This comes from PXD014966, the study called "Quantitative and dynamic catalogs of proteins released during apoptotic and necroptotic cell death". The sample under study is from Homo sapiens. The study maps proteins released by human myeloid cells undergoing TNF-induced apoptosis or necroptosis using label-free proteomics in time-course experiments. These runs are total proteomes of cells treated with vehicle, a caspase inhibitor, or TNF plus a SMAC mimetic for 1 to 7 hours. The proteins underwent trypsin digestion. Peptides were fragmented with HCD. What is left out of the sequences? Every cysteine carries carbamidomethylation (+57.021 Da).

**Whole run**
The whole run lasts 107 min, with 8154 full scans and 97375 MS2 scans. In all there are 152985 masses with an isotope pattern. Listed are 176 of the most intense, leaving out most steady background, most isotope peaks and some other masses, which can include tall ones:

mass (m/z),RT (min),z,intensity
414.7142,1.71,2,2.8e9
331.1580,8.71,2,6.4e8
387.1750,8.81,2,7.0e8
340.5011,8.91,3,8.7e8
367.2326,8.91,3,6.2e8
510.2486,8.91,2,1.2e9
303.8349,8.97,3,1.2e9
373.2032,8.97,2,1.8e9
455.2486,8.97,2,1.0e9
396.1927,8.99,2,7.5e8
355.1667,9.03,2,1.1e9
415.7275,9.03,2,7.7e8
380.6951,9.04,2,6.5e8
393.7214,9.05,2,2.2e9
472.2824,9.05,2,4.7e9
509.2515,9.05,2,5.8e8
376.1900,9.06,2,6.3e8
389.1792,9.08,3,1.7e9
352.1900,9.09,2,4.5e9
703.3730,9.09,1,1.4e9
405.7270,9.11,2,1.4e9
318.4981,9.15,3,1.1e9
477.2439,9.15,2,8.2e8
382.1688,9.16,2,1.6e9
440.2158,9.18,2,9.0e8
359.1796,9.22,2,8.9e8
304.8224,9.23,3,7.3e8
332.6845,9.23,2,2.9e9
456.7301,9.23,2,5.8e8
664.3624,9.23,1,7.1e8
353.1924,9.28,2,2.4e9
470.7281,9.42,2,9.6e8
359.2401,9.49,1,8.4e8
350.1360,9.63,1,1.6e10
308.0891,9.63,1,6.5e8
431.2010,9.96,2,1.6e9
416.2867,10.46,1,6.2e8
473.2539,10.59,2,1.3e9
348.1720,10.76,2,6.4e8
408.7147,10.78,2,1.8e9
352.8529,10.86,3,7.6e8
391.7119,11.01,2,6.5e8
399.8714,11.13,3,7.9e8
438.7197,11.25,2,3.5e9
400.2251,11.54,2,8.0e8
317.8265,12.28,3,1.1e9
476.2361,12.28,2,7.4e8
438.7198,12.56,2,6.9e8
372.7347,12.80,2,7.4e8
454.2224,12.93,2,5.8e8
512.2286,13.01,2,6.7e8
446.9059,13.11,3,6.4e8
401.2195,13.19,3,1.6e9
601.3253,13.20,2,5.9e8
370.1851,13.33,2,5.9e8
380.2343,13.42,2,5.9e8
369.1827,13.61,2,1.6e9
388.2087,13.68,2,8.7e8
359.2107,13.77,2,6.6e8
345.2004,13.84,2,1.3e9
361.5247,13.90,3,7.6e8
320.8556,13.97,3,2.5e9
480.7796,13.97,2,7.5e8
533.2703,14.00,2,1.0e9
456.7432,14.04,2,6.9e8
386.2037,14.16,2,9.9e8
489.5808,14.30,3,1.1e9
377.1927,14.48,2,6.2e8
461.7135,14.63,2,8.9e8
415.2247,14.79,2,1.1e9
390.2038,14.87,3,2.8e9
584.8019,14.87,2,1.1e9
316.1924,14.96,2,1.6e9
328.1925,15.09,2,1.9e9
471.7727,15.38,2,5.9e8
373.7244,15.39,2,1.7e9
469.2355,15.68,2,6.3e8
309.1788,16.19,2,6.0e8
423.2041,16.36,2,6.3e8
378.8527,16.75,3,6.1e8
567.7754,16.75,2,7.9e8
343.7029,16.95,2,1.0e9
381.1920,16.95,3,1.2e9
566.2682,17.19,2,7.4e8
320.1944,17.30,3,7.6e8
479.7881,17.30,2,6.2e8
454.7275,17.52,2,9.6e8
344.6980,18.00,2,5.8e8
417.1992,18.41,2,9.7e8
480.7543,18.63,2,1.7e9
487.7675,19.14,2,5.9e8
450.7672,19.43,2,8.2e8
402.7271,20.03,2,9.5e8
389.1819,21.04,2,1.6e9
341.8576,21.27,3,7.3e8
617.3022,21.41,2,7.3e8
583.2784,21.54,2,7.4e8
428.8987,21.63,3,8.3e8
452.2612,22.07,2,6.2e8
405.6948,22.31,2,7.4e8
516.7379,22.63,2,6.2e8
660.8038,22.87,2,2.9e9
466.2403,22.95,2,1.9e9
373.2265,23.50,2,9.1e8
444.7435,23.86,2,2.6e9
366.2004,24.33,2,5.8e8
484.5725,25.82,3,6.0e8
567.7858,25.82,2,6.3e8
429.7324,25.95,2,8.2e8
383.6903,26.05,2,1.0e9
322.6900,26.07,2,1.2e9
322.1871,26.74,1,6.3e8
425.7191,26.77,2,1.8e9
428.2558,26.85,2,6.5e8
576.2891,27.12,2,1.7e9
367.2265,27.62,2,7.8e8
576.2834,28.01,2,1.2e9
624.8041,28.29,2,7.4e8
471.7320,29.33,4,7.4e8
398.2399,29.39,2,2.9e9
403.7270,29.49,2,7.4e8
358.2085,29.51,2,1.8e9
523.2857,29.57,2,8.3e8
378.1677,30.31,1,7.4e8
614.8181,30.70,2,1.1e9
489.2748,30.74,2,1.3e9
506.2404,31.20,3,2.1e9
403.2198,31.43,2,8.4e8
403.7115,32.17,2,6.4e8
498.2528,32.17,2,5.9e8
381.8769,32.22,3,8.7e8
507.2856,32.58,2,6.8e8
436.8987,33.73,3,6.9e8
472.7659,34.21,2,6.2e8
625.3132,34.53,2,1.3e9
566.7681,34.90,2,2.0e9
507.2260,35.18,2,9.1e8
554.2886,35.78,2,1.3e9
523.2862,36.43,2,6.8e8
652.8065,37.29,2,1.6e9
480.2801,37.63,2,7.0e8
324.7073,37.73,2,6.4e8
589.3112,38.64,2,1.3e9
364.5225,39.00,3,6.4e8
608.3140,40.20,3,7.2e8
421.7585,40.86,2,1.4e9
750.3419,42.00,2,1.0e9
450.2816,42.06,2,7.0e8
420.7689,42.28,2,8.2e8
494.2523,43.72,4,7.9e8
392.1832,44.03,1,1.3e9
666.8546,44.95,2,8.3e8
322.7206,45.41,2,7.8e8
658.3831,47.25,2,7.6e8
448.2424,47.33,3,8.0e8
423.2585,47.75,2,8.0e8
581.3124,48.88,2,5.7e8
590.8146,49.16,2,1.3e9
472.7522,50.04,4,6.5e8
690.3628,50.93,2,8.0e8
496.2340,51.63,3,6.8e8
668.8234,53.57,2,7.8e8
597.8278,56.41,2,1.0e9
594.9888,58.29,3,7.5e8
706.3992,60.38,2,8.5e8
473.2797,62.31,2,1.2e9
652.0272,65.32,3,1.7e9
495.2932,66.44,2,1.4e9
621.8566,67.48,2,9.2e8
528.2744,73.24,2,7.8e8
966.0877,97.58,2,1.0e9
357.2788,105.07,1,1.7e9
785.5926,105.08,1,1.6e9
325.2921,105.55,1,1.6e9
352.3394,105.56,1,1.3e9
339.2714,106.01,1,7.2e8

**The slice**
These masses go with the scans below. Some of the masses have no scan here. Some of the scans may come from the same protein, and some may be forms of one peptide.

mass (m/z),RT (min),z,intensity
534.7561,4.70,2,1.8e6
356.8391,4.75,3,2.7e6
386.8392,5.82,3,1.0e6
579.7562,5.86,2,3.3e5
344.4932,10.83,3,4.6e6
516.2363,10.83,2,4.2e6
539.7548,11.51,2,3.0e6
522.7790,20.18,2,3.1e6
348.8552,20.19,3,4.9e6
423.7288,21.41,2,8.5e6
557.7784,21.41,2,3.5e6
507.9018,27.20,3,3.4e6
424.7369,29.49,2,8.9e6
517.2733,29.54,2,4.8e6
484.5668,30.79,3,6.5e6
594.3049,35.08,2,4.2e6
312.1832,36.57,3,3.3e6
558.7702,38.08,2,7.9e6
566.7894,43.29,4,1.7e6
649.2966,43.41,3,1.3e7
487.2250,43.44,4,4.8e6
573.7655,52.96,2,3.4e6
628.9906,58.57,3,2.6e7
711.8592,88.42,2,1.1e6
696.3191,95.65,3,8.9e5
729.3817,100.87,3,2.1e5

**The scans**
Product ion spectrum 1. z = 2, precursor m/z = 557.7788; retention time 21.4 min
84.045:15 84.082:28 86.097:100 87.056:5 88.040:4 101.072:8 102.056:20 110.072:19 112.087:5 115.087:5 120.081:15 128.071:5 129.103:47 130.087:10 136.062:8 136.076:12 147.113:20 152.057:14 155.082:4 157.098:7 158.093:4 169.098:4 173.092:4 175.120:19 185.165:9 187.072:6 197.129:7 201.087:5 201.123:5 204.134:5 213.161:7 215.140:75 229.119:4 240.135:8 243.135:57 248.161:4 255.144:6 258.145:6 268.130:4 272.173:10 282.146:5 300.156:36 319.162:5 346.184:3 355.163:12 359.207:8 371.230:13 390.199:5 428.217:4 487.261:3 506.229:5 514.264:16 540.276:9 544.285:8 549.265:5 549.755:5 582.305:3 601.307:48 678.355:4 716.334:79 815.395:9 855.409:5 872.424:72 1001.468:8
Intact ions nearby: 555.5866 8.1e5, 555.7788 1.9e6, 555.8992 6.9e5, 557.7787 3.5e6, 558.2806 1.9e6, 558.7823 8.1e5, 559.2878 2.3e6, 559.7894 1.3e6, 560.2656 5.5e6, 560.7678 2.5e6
Likeliest peptide: LEGVDGGQSPR (99%)
Protein: Eukaryotic elongation factor 2 kinase (EEF2K, O00418)
Explained peaks: imm. E-H2O 84.045, imm. L/I 86.097, imm. D 88.040, imm. Q 101.072, imm. E 102.056, imm. R-NH3 112.087, int(GV-CO) 129.103, int(GV) 157.098, y1-NH3+ 158.093, y1+ 175.120, int(EG) 187.072, a2+ 215.140, b2+ 243.135, y2-NH3+ 255.144, y2+ 272.173, b3-H2O+ 282.146, b3+ 300.156, y3+ 359.207, y4+ 487.261, y5+ 544.285, prec-NH3++ 549.265, y6+ 601.307, y7+ 716.334, y8+ 815.395, y9+ 872.424, y10+ 1001.468

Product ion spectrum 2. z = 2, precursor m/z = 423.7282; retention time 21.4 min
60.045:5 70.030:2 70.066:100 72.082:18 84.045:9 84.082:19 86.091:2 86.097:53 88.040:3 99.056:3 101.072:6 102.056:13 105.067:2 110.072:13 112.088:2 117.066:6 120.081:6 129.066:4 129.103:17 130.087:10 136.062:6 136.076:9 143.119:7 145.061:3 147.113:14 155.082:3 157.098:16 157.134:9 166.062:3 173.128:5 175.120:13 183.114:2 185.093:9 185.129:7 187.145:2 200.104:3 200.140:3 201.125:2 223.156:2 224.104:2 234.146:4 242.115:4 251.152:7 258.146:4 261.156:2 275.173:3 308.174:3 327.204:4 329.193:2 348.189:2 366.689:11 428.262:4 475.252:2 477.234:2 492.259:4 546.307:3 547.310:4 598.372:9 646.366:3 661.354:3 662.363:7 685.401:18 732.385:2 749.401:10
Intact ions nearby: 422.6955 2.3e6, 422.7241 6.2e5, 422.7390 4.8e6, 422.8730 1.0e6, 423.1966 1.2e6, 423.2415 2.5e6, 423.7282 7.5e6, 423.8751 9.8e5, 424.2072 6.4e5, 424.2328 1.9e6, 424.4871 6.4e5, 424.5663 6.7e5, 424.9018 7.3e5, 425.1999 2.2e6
Likeliest peptide: PSGLVM[Oxidation]AR (60%)
Protein: Dual specificity mitogen-activated protein kinase kinase 1 (MAP2K1, Q02750), if the peptide is right
Explained peaks: imm. S 60.045, imm. P 70.066, imm. V 72.082, imm. L/I 86.097, imm. R-NH3 112.088, int(SG-CO) 117.066, int(SG) 145.061, a2+ 157.098, y1+ 175.120, b2+ 185.093, b3-H2O+ 224.104, b3+ 242.115, int(SGL) 258.146, y3-CH4SO+ 329.193, y7-NH3++ 366.689, y4-CH4SO+ 428.262, y4+ 492.259, y6-CH4SO+ 598.372, y6+ 662.363, y7-CH4SO+ 685.401, y7-NH3+ 732.385, y7+ 749.401

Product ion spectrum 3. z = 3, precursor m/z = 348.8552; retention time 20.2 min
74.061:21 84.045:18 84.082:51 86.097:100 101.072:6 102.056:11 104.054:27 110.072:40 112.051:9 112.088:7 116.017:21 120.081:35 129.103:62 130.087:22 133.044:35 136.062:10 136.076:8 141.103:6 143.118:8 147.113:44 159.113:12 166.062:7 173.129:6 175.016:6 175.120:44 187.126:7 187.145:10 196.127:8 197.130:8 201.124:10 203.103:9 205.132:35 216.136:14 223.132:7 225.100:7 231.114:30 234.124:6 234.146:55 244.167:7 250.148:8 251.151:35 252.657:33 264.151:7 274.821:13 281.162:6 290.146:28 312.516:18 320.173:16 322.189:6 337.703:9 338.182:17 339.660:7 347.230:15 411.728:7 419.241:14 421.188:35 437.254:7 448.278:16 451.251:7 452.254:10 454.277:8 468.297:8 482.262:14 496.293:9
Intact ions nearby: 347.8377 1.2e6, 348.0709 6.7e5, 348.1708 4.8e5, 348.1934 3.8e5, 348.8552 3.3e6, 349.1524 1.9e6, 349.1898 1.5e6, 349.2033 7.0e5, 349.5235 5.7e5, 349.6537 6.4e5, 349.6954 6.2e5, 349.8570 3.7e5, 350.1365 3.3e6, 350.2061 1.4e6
Likeliest peptide: LHSVCTLSK (99%)
Protein: Uridine 5'-monophosphate synthase (UMPS, P11172)
Explained peaks: y1++ 74.061, imm. K-NH3 84.082, imm. L/I 86.097, imm. H 110.072, y1-H2O+ 129.103, y1-NH3+ 130.087, imm. C(cam) 133.044, y1+ 147.113, y2-H2O+ 216.136, y2+ 234.146, b2+ 251.151, b3-H2O+ 320.173, b3+ 338.182, y3+ 347.230, b4-H2O+ 419.241, b4+ 437.254, y4+ 448.278

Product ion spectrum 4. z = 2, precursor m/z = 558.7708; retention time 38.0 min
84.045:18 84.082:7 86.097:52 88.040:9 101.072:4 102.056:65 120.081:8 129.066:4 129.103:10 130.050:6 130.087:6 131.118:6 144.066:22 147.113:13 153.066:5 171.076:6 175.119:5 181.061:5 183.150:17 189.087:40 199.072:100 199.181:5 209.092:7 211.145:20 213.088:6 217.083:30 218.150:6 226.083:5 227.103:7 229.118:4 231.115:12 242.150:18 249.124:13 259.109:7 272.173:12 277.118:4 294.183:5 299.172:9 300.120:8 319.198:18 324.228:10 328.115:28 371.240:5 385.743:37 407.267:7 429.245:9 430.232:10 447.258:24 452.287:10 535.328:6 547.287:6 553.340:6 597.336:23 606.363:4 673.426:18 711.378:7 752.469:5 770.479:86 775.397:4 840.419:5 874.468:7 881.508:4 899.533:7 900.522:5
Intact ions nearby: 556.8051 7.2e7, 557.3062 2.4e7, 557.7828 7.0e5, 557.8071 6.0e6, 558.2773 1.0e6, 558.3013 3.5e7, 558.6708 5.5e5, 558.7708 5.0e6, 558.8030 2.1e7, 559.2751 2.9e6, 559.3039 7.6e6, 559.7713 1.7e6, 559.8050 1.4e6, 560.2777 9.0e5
Likeliest peptide: EFENPEVPR (99%)
Protein: Double-strand-break repair protein rad21 homolog (RAD21, O60216)
Explained peaks: imm. E-H2O 84.045, a1+ 102.056, imm. F 120.081, y1+ 175.119, a2+ 249.124, b2-H2O+ 259.109, y2+ 272.173, b2+ 277.118, y5++ 299.172, y3+ 371.240, y5+ 597.336, y6+ 711.378, y7+ 840.419
Probably mixed in: DTEPLIQTAK (2+, m/z 558.30): y1+ 147.113, b2+ 217.083, y2+ 218.150, y3+ 319.198, y4+ 447.258, y6+ 673.426, y7+ 770.479

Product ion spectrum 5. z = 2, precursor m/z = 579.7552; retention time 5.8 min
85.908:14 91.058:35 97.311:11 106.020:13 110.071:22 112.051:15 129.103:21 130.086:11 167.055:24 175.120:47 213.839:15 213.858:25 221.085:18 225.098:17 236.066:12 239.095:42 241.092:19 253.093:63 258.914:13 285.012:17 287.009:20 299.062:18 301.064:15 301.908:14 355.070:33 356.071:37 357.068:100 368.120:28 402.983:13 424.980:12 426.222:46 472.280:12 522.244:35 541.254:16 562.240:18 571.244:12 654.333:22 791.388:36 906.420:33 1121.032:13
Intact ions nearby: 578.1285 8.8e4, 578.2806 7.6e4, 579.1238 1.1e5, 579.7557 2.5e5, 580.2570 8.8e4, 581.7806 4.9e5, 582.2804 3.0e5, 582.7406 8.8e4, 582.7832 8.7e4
Likeliest peptide: DHDHLDNHR (99%)
Protein: Eukaryotic elongation factor 2 kinase (EEF2K, O00418)
Explained peaks: imm. H 110.071, y1+ 175.120, a2+ 225.098, b2+ 253.093, b3+ 368.120, y3+ 426.222, y8++ 522.244, y4+ 541.254, prec-NH3++ 571.244, y5+ 654.333, y6+ 791.388, y7+ 906.420

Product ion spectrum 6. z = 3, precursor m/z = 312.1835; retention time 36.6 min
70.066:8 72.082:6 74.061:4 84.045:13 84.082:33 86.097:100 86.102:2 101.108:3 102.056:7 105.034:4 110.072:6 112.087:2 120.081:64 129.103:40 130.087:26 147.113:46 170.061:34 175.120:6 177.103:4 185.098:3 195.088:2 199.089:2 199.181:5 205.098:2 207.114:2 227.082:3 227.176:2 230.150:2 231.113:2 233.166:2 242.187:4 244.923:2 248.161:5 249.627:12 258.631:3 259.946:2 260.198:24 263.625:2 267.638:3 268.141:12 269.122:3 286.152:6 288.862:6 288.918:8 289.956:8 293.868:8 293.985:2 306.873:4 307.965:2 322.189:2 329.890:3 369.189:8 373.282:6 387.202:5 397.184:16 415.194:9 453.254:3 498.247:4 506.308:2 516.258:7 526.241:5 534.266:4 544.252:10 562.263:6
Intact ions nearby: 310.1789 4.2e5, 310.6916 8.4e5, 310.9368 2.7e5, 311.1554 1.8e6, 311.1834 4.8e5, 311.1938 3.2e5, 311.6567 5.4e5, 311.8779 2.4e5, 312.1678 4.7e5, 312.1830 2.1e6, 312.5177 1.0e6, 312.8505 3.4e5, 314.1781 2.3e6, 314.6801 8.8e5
Likeliest peptide: EREFLLK (50%); else EREFLIK (50%)
Leucine and isoleucine cannot be told apart here.
Protein: Gamma-taxilin (TXLNG, Q9NUQ3) (or a close relative)
Explained peaks under the best match: y1++ 74.061, imm. E-H2O 84.045, imm. K-NH3 84.082, imm. L/I 86.097, imm. K 101.108, a1+ 102.056, imm. R-NH3 112.087, imm. F 120.081, y1-H2O+ 129.103, y1-NH3+ 130.087, y1+ 147.113, int(LL-CO) 199.181, int(LL) 227.176, y2-H2O+ 242.187, y2+ 260.198, b2-H2O+ 268.141, b2-NH3+ 269.122, b2+ 286.152, y3+ 373.282, a3+ 387.202, b3-H2O+ 397.184, b3+ 415.194, a4+ 534.266, b4-H2O+ 544.252, b4+ 562.263

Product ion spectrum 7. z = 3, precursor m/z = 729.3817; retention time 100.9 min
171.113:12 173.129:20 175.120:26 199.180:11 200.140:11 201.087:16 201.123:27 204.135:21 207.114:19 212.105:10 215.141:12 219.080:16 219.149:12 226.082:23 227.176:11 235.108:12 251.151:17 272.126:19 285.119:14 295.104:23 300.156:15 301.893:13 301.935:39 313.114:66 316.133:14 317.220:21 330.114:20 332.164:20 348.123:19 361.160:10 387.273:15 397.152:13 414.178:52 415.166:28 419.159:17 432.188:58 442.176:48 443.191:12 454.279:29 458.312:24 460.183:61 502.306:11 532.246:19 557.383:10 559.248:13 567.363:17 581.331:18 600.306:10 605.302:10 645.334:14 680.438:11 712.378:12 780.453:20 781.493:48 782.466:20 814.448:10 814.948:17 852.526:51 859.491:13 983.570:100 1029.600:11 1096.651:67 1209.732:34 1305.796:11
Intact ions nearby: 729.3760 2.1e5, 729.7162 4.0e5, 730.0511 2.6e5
Likeliest peptide: [Gln->pyro-Glu]-QNSFVAEAM[Oxidation]LLMATILHLGK (99%)
Protein: Coatomer subunit beta (COPB1, P53618)
Explained peaks: int(VA) 171.113, int(LL-CO) 199.180, int(AE) 201.087, y2+ 204.135, int(SF-CO) 207.114, int(TI) 215.141, int(AM[Oxidation]) 219.080, b2+ 226.082, int(LL) 227.176, int(SF) 235.108, int(LH) 251.151, int(AEA) 272.126, a3+ 285.119, b3-H2O+ 295.104, int(VAE) 300.156, b3+ 313.114, y3+ 317.220, int(EAM[Oxidation]-H2O) 330.114, int(AM[Oxidation]L) 332.164, int(EAM[Oxidation]) 348.123, int(AEAM[Oxidation]) 419.159, a4+ 432.188, b4-H2O+ 442.176, y4+ 454.279, b4+ 460.183, b5+ 559.248, y5+ 567.363, y6+ 680.438, y7+ 781.493, y15++ 814.448, y15++ isotope 814.948, y8+ 852.526, y9+ 983.570, y10+ 1096.651, y11+ 1209.732

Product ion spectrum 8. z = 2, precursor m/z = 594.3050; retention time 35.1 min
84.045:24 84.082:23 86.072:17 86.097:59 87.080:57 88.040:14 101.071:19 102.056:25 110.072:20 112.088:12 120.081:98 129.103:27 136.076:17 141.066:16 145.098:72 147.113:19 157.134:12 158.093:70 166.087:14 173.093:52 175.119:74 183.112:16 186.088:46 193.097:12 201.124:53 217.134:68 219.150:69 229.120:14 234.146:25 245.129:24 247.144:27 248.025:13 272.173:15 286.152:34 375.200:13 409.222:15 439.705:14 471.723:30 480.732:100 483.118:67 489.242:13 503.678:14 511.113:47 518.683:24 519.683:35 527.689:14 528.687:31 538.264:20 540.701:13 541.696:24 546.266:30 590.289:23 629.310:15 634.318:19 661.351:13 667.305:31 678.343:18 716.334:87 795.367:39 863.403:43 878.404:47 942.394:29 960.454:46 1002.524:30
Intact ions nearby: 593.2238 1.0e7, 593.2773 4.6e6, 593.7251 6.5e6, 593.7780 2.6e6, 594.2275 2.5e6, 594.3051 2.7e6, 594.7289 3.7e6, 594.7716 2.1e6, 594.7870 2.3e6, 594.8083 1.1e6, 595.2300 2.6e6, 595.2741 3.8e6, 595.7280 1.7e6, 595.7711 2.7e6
Likeliest peptide: NAGGGGLENALSK (90%)
Protein: Immunity-related GTPase family Q protein (IRGQ, Q8WZA9)
Explained peaks: imm. E-H2O 84.045, imm. K-NH3 84.082, imm. L/I 86.097, imm. E 102.056, y1-H2O+ 129.103, y1+ 147.113, a2+ 158.093, b2+ 186.088, y2+ 234.146, y6+ 661.351, y11+ 1002.524
Probably mixed in: FVM[Oxidation]QEEFSR (2+, m/z 594.77): y1+ 175.119, b2+ 247.144, y3+ 409.222, y4+ 538.264, y5+ 667.305, y6+ 795.367

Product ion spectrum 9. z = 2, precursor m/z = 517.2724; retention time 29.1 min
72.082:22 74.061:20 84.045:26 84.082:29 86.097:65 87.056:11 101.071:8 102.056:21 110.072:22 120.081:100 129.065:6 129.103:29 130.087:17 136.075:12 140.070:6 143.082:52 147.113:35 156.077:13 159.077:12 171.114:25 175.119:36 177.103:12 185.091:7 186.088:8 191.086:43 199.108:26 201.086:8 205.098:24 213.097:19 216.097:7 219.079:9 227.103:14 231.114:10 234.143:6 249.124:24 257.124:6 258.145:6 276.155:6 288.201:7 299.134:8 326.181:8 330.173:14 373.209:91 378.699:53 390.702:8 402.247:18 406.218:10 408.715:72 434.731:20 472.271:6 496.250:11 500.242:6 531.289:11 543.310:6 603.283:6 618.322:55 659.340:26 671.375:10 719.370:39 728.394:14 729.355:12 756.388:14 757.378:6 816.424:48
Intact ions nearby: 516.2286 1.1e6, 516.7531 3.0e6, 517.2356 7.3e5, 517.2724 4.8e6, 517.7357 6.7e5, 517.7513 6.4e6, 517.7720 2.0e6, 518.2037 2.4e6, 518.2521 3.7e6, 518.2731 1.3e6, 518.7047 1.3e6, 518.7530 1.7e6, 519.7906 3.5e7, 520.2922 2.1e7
Likeliest peptide: FGTGGAAVPEK (90%)
Protein: Elongin-A (ELOA, Q14241)
Explained peaks: imm. V 72.082, imm. T 74.061, imm. E-H2O 84.045, imm. K-NH3 84.082, imm. E 102.056, imm. F 120.081, y1-H2O+ 129.103, y1-NH3+ 130.087, y1+ 147.113, a2+ 177.103, int(GGA) 186.088, b2+ 205.098, int(GTG) 216.097, int(GGAA) 257.124, y2-H2O+ 258.145, y2+ 276.155, y3+ 373.209, y9-H2O++ 406.218, y10-H2O++ 434.731, y4+ 472.271, y5+ 543.310, y7+ 671.375, y8+ 728.394

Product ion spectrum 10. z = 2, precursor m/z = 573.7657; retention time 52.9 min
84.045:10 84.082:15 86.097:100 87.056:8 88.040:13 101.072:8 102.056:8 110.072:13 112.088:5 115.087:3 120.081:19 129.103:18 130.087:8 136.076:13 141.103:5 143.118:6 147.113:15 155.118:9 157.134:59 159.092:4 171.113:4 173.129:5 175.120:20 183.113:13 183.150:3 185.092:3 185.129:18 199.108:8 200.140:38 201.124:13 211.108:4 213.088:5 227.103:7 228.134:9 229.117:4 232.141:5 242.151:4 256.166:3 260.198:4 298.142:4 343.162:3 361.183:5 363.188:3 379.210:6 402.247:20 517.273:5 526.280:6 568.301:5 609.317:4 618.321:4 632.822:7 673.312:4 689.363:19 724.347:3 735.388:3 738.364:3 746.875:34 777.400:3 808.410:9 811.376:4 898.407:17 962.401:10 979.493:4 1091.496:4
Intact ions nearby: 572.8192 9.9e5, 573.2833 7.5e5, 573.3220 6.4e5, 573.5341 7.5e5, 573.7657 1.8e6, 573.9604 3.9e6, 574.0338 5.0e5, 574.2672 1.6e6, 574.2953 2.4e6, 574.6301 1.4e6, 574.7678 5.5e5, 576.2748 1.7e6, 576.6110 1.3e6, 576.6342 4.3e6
Likeliest peptide: AISSDM[Oxidation]FFGR (98%)
Protein: ADP-ribosylation factor GTPase-activating protein 2 (ARFGAP2, Q8N6H7)
Explained peaks: imm. L/I 86.097, imm. D 88.040, imm. R-NH3 112.088, imm. F 120.081, a2+ 157.134, y1+ 175.120, b2+ 185.129, y2+ 232.141, y3+ 379.210, y4+ 526.280, y5-CH4SO+ 609.317, y5+ 673.312, y6-CH4SO+ 724.347, y7-CH4SO+ 811.376, y8-CH4SO+ 898.407, y8+ 962.401

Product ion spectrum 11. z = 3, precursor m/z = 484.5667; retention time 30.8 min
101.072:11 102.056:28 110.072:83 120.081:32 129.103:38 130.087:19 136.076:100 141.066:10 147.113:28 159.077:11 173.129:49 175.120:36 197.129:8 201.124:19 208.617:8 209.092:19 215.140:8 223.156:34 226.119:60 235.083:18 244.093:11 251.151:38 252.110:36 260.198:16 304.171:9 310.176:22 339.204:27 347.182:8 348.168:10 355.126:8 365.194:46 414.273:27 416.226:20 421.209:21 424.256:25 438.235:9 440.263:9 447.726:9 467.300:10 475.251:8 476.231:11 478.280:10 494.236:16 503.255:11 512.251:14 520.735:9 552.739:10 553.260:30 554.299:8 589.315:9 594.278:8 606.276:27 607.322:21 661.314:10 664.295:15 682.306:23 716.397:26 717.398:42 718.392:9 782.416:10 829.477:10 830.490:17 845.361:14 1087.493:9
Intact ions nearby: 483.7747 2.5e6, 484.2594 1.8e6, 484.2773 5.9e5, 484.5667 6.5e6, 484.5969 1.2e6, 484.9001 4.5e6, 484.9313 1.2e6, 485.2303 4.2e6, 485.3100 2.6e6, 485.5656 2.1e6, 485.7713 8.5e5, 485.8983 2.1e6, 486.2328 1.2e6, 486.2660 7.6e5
Likeliest peptide: INHLEYEDQYK (99%)
Protein: Double-strand-break repair protein rad21 homolog (RAD21, O60216)
Explained peaks: imm. Q 101.072, imm. E 102.056, imm. H 110.072, y1-H2O+ 129.103, y1-NH3+ 130.087, imm. Y 136.076, y1+ 147.113, y2+ 310.176, b3-H2O+ 347.182, b3-NH3+ 348.168, b3+ 365.194, y3-NH3+ 421.209, y3+ 438.235, b4+ 478.280, int(NHLE) 494.236, y4+ 553.260, b5-H2O+ 589.315, b5+ 607.322, y5-H2O+ 664.295, y5+ 682.306, y6+ 845.361, y8+ 1087.493

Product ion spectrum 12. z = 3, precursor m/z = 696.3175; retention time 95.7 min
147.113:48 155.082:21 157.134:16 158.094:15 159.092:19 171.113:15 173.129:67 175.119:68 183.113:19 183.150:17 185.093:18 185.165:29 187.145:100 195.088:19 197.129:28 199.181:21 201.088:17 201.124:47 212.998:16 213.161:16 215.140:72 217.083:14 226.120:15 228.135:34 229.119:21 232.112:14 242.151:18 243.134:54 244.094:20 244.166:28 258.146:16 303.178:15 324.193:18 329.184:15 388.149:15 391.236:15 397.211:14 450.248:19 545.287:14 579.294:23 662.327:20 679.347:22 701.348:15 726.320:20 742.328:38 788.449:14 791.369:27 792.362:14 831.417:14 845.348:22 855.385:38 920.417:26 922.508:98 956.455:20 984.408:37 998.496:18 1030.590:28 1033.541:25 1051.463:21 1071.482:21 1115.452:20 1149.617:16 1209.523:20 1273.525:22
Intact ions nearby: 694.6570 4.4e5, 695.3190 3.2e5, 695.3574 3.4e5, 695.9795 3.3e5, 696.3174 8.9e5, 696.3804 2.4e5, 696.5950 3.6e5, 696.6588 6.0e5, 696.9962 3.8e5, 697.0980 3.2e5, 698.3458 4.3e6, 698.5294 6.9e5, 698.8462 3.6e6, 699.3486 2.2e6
Likeliest peptide: TLNASDVLSAMEEM[Oxidation]EFQR (99%)
Protein: DNA polymerase epsilon subunit 3 (POLE3, Q9NRF9)
Explained peaks: y1-NH3+ 158.094, y1+ 175.119, a2+ 187.145, b2-H2O+ 197.129, b2+ 215.140, y2+ 303.178, b3+ 329.184, int(NASD) 388.149, y3+ 450.248, y4+ 579.294, y5-CH4SO+ 662.327, b7+ 701.348, y5+ 726.320, y6-CH4SO+ 791.369, y7-CH4SO+ 920.417, y7+ 984.408, y8+ 1115.452, y10-CH4SO+ 1209.523, y10+ 1273.525

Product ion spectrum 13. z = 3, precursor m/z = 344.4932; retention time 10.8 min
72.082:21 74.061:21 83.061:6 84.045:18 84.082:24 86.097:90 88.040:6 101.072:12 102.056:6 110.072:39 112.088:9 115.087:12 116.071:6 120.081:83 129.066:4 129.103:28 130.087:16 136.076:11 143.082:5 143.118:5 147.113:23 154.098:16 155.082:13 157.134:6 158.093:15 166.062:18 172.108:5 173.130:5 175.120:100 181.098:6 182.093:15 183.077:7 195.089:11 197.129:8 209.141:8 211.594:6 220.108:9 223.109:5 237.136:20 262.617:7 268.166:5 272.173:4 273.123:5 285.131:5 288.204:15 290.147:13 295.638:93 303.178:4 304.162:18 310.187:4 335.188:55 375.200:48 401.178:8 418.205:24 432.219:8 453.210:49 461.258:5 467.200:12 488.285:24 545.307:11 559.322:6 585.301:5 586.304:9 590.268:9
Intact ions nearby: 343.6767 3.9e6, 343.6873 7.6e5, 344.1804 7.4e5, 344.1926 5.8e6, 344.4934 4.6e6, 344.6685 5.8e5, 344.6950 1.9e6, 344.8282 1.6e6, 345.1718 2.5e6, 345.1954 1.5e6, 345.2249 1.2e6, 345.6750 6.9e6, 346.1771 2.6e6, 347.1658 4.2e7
Likeliest peptide: GHSNAFQDR (98%)
Protein: Elongin-A (ELOA, Q14241)
Explained peaks: imm. Q-NH3 84.045, imm. D 88.040, imm. Q 101.072, imm. H 110.072, imm. R-NH3 112.088, imm. F 120.081, y1-NH3+ 158.093, y1+ 175.120, b2+ 195.089, y2-NH3+ 273.123, y2+ 290.147, y3-NH3+ 401.178, y3+ 418.205, b5+ 467.200

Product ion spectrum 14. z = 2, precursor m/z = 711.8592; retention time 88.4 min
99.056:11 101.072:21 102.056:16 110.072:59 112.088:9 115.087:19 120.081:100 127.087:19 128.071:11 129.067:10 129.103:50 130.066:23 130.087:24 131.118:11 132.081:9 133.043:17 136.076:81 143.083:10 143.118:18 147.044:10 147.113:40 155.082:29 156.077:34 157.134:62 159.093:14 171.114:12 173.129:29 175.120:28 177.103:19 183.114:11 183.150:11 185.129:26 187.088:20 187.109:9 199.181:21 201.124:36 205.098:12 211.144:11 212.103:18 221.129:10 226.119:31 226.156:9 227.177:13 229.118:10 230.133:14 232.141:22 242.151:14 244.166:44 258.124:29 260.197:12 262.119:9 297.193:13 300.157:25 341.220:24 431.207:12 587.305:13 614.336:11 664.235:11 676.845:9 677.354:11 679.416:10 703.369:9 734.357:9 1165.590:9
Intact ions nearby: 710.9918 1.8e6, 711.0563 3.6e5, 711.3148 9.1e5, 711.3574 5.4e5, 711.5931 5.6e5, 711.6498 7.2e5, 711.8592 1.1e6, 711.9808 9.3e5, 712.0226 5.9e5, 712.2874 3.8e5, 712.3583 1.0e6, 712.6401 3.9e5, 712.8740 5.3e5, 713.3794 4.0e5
Likeliest peptide: AWAEYVVEWAAK (50%)
Protein: Small integral membrane protein 15 (SMIM15, Q7Z3B0), if the peptide is right
Explained peaks: imm. E 102.056, y1-H2O+ 129.103, y1-NH3+ 130.087, imm. Y 136.076, y1+ 147.113, imm. W 159.093, y2-NH3+ 201.124, a2+ 230.133, b2+ 258.124, y6+ 703.369, y10+ 1165.590

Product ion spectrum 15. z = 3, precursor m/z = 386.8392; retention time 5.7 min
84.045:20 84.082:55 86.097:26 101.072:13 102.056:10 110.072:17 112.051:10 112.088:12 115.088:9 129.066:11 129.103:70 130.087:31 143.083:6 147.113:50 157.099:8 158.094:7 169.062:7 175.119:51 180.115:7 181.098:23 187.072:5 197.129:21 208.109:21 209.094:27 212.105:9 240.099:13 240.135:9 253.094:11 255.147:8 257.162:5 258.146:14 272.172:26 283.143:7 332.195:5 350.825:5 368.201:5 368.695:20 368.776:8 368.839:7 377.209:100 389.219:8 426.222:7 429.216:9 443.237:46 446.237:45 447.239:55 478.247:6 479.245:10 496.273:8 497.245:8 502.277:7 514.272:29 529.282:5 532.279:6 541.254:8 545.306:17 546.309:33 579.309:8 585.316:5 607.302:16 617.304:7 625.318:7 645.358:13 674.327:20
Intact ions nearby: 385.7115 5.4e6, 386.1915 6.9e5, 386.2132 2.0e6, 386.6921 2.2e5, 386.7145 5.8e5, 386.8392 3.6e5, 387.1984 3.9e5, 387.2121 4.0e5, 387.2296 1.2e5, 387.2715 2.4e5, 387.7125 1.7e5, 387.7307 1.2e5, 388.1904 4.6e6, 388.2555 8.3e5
Same neutral mass as scan 5, in a different charge state and at about the same time. The peaks in common include that scan's b2+, y1+, y3+ and y4+.
Likeliest peptide: DHDHLDNHR (65%)
Protein: Eukaryotic elongation factor 2 kinase (EEF2K, O00418), if the peptide is right
Explained peaks: imm. L/I 86.097, imm. H 110.072, imm. R-NH3 112.088, y1-NH3+ 158.094, y1+ 175.119, b2+ 253.094, y3+ 426.222, y4+ 541.254

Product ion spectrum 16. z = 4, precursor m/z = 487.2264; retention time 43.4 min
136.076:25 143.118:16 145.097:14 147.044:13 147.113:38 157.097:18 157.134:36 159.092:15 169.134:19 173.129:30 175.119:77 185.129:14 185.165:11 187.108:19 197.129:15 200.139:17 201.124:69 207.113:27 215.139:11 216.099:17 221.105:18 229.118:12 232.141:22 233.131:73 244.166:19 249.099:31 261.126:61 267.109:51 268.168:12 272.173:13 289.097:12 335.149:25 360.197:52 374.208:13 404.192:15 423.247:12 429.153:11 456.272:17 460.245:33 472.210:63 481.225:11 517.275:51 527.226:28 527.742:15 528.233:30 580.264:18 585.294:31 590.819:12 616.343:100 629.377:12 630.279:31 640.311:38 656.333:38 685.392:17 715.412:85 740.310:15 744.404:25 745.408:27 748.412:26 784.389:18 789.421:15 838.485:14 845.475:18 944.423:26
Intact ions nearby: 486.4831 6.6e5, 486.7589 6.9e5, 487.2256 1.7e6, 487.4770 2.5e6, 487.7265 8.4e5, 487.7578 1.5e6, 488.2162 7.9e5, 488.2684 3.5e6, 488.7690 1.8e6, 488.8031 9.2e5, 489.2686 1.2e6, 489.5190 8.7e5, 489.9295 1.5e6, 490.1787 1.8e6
Likeliest peptide: EHPYLFSQCQAIHCR (99%)
Protein: Leukotriene A-4 hydrolase (LTA4H, P09960)
Explained peaks: imm. Y 136.076, y1+ 175.119, b2-H2O+ 249.099, b2+ 267.109, y2+ 335.149, int(PYL) 374.208, y3+ 472.210, b4+ 527.226, y8-NH3++ 528.233, y9++ 580.264, y4+ 585.294, b5+ 640.311, y5+ 656.333, y6+ 784.389, y7+ 944.423

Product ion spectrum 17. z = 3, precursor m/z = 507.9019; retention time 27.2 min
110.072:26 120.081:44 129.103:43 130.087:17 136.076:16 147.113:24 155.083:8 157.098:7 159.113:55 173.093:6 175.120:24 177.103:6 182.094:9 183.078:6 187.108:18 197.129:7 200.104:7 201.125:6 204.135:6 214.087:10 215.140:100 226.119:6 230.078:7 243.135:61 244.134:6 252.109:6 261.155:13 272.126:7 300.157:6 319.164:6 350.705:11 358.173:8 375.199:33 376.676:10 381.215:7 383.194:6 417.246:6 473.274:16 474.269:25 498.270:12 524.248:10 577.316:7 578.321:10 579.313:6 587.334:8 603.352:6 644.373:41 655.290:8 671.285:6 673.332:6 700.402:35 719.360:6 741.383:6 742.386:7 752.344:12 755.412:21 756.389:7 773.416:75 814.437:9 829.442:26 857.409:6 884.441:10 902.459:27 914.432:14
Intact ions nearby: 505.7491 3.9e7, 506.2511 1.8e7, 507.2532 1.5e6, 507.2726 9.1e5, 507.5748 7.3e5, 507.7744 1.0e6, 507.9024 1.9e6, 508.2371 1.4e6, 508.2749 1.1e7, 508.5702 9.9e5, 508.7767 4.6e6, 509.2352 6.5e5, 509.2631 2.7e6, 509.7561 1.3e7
Likeliest peptide: FANHSVNPNCYAK (90%)
Protein: Histone-lysine N-methyltransferase EZH1 (EZH1, Q92800) (or a close relative)
Explained peaks: imm. H 110.072, imm. F 120.081, y1-H2O+ 129.103, y1-NH3+ 130.087, imm. Y 136.076, y1+ 147.113, y2-NH3+ 201.125, y6++ 376.676, y3+ 381.215, y5+ 655.290, y6+ 752.344

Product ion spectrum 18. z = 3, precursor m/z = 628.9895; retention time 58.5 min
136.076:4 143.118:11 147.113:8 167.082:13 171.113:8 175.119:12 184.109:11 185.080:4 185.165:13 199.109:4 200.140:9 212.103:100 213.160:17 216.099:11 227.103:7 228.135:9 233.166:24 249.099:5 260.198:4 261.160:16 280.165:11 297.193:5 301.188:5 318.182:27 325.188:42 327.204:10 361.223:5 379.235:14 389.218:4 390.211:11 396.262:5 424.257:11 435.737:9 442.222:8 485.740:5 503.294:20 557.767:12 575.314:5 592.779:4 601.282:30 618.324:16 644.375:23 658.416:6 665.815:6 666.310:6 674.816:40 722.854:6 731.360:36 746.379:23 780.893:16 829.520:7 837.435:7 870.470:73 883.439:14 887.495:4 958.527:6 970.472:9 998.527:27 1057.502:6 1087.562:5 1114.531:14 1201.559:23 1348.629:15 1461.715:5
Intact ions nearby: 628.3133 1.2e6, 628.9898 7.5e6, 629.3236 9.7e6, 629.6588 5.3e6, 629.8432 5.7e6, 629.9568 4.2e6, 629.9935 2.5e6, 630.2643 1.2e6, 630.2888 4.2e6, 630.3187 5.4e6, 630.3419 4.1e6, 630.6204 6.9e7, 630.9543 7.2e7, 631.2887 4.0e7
Likeliest peptide: PNIVLFSGSSHQDLSQR (99%)
Protein: Ribose-phosphate pyrophosphokinase 2 (PRPS2, P11908)
Explained peaks: y1+ 175.119, a2+ 184.109, int(IV-CO) 185.165, int(NI-CO) 200.140, b2+ 212.103, int(IV) 213.160, int(SQ) 216.099, int(NI) 228.135, int(LF-CO) 233.166, int(LF) 261.160, a3+ 297.193, b3+ 325.188, int(NIV) 327.204, y3+ 390.211, a4+ 396.262, b4+ 424.257, y7++ 442.222, y8++ 485.740, y4+ 503.294, y10++ 557.767, y11++ 601.282, y5+ 618.324, y12-H2O++ 665.815, y12-NH3++ 666.310, y12++ 674.816, y13++ 731.360, y6+ 746.379, y14++ 780.893, y15++ 837.435, y7+ 883.439, y8+ 970.472, y9+ 1057.502, y10+ 1114.531, y11+ 1201.559, y12+ 1348.629, y13+ 1461.715

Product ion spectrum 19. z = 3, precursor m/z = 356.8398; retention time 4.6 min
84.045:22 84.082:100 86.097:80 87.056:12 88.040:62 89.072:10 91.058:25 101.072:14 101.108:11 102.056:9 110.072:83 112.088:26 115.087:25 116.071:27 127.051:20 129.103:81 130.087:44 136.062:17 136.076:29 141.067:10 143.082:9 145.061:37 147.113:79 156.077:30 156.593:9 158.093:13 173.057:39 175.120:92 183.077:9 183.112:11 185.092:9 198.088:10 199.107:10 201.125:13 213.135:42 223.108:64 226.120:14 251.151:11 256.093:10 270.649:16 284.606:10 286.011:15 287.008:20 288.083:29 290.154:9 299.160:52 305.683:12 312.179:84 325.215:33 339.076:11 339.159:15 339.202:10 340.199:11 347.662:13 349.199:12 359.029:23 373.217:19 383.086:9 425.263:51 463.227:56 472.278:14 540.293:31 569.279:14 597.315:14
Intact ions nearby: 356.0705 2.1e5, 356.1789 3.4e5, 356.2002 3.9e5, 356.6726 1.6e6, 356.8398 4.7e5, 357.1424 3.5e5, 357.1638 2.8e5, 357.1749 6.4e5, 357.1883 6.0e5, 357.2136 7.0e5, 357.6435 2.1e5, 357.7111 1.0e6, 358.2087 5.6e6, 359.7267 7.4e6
Likeliest peptide: IGGEDGDIHR (95%)
Protein: Serpin-like protein HMSD (HMSD, A8MTL9)
Explained peaks: imm. E-H2O 84.045, imm. L/I 86.097, imm. D 88.040, imm. E 102.056, imm. H 110.072, imm. R-NH3 112.088, y2++ 156.593, y1-NH3+ 158.093, y1+ 175.120, y3++ 213.135, y4++ 270.649, int(DGD) 288.083, y5-H2O++ 290.154, y5++ 299.160, y2+ 312.179, y3+ 425.263, y4+ 540.293, y5+ 597.315

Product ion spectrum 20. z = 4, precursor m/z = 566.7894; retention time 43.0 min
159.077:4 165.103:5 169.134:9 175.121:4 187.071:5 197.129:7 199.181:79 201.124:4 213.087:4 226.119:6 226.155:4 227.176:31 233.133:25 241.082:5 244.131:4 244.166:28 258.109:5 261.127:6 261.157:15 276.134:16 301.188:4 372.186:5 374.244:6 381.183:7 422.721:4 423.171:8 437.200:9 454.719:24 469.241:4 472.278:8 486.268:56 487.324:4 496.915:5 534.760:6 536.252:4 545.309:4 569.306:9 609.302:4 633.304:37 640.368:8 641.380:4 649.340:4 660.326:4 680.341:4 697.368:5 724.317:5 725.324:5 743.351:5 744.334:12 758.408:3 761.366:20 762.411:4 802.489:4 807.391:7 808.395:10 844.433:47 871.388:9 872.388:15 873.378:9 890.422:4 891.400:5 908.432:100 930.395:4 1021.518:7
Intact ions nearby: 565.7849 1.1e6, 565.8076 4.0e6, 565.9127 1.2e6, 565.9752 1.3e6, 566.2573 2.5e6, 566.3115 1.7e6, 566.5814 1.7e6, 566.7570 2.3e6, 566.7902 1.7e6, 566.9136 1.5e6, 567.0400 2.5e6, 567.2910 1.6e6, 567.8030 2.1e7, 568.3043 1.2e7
Likeliest peptide: unknown

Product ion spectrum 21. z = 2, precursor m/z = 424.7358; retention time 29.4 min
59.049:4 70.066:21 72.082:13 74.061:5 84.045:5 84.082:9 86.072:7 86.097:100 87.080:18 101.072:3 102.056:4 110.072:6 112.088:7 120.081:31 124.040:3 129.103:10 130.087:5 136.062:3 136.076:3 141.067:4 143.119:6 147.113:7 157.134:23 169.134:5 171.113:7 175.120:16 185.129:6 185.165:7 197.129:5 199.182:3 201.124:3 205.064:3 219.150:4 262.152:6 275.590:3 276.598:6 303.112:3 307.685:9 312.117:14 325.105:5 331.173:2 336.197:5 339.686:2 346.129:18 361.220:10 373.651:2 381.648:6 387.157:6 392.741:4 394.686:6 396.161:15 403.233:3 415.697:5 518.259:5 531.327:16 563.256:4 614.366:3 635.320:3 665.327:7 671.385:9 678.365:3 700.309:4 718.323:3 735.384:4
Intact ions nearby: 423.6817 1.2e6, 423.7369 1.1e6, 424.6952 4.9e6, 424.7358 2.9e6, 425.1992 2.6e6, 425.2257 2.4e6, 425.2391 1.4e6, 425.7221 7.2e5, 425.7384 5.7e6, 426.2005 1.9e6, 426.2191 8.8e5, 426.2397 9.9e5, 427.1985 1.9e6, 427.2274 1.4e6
Likeliest peptide: LGM[Oxidation]GLVSR (99%)
Protein: ADP-ribosylation factor GTPase-activating protein 2 (ARFGAP2, Q8N6H7)
Explained peaks: imm. V 72.082, imm. L/I 86.097, imm. R-NH3 112.088, a2+ 143.119, b2+ 171.113, y1+ 175.120, y2+ 262.152, y6-CH4SO++ 307.685, y6-NH3++ 331.173, y6++ 339.686, y3+ 361.220, prec-CH4SO++ 392.741, y5+ 531.327, y6-CH4SO+ 614.366, y7-CH4SO+ 671.385, y6+ 678.365, y7+ 735.384

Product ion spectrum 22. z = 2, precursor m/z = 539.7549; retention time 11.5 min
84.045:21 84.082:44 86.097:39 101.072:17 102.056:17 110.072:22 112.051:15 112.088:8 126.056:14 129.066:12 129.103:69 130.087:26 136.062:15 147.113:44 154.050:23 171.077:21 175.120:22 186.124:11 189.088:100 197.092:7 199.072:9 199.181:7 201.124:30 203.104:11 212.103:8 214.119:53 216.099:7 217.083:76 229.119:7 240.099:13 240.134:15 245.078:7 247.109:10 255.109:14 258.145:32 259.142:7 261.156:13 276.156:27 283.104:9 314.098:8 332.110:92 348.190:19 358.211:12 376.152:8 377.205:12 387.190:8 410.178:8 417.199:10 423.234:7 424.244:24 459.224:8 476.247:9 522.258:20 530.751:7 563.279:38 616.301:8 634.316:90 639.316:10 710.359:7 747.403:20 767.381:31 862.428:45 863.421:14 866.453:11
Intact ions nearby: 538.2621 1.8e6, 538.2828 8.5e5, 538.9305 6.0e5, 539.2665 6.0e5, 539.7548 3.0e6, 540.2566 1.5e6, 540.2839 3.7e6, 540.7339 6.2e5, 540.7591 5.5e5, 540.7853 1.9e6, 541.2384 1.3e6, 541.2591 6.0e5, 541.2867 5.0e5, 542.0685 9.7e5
Likeliest peptide: SEDIASQSNK (99%)
Protein: Zinc finger CCCH domain-containing protein 7A (ZC3H7A, Q8IWR0)
Explained peaks: imm. E-H2O 84.045, imm. K-NH3 84.082, imm. L/I 86.097, imm. Q 101.072, imm. E 102.056, y1-H2O+ 129.103, y1-NH3+ 130.087, y1+ 147.113, a2+ 189.088, b2-H2O+ 199.072, int(DI-CO) 201.124, int(SQ) 216.099, b2+ 217.083, int(DI) 229.119, int(ED) 245.078, y2+ 261.156, b3-H2O+ 314.098, b3+ 332.110, y3+ 348.190, int(DIAS) 387.190, y4-NH3+ 459.224, y4+ 476.247, prec-H2O++ 530.751, y5+ 563.279, y6-H2O+ 616.301, y6+ 634.316, y7+ 747.403, y8+ 862.428
Probably mixed in: VNVGAGSHPNK (2+, m/z 540.28): b2+ 214.119, y3+ 358.211, y7+ 710.359, y8+ 767.381, y9+ 866.453

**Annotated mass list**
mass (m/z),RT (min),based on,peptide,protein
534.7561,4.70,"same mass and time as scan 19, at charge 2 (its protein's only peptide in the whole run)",IGGEDGDIHR,HMSD (rests on one peptide)
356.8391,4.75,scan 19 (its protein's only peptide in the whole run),IGGEDGDIHR,HMSD (rests on one peptide)
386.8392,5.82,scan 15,DHDHLDNHR (uncertain),"EEF2K, if the peptide is right"
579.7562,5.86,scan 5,DHDHLDNHR,EEF2K
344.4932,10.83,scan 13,GHSNAFQDR,ELOA
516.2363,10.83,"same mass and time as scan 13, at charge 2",GHSNAFQDR,ELOA
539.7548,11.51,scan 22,SEDIASQSNK,ZC3H7A
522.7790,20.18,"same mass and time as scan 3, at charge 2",LHSVCTLSK,UMPS
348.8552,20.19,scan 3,LHSVCTLSK,UMPS
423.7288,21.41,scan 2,PSGLVM[Oxidation]AR (uncertain),"MAP2K1, if the peptide is right"
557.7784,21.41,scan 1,LEGVDGGQSPR,EEF2K
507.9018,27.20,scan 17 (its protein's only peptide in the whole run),FANHSVNPNCYAK,EZH1 (or a close relative) (rests on one peptide)
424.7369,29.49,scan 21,LGM[Oxidation]GLVSR,ARFGAP2
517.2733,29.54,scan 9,FGTGGAAVPEK,ELOA
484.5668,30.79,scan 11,INHLEYEDQYK,RAD21
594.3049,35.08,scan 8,NAGGGGLENALSK,IRGQ
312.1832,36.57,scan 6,EREFLLK (I or L uncertain),TXLNG (or a close relative)
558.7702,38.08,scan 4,EFENPEVPR,RAD21
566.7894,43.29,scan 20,no label,-
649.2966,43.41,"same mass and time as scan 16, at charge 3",EHPYLFSQCQAIHCR,LTA4H
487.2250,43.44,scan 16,EHPYLFSQCQAIHCR,LTA4H
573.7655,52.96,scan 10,AISSDM[Oxidation]FFGR,ARFGAP2
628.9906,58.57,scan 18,PNIVLFSGSSHQDLSQR,PRPS2
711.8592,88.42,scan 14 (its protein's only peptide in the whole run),AWAEYVVEWAAK (uncertain),"SMIM15, if the peptide is right (rests on one peptide)"
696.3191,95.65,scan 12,TLNASDVLSAMEEM[Oxidation]EFQR,POLE3
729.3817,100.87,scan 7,[Gln->pyro-Glu]-QNSFVAEAM[Oxidation]LLMATILHLGK,COPB1

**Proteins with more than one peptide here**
- Scans 1 and 5: 2 peptides of Eukaryotic elongation factor 2 kinase (EEF2K, O00418). These scans cover residues 10-20 and 425-433 of its 725 residues. Scan 15 may belong here too.
- Scans 4 and 11: 2 peptides of Double-strand-break repair protein rad21 homolog (RAD21, O60216). These scans cover residues 206-216 and 419-427 of its 631 residues.
- Scans 9 and 13: 2 peptides of Elongin-A (ELOA, Q14241). These scans cover residues 213-221 and 683-693 of its 772 residues.
- Scans 10 and 21: 2 peptides of ADP-ribosylation factor GTPase-activating protein 2 (ARFGAP2, Q8N6H7). These scans cover residues 306-313 and 430-439 of its 521 residues.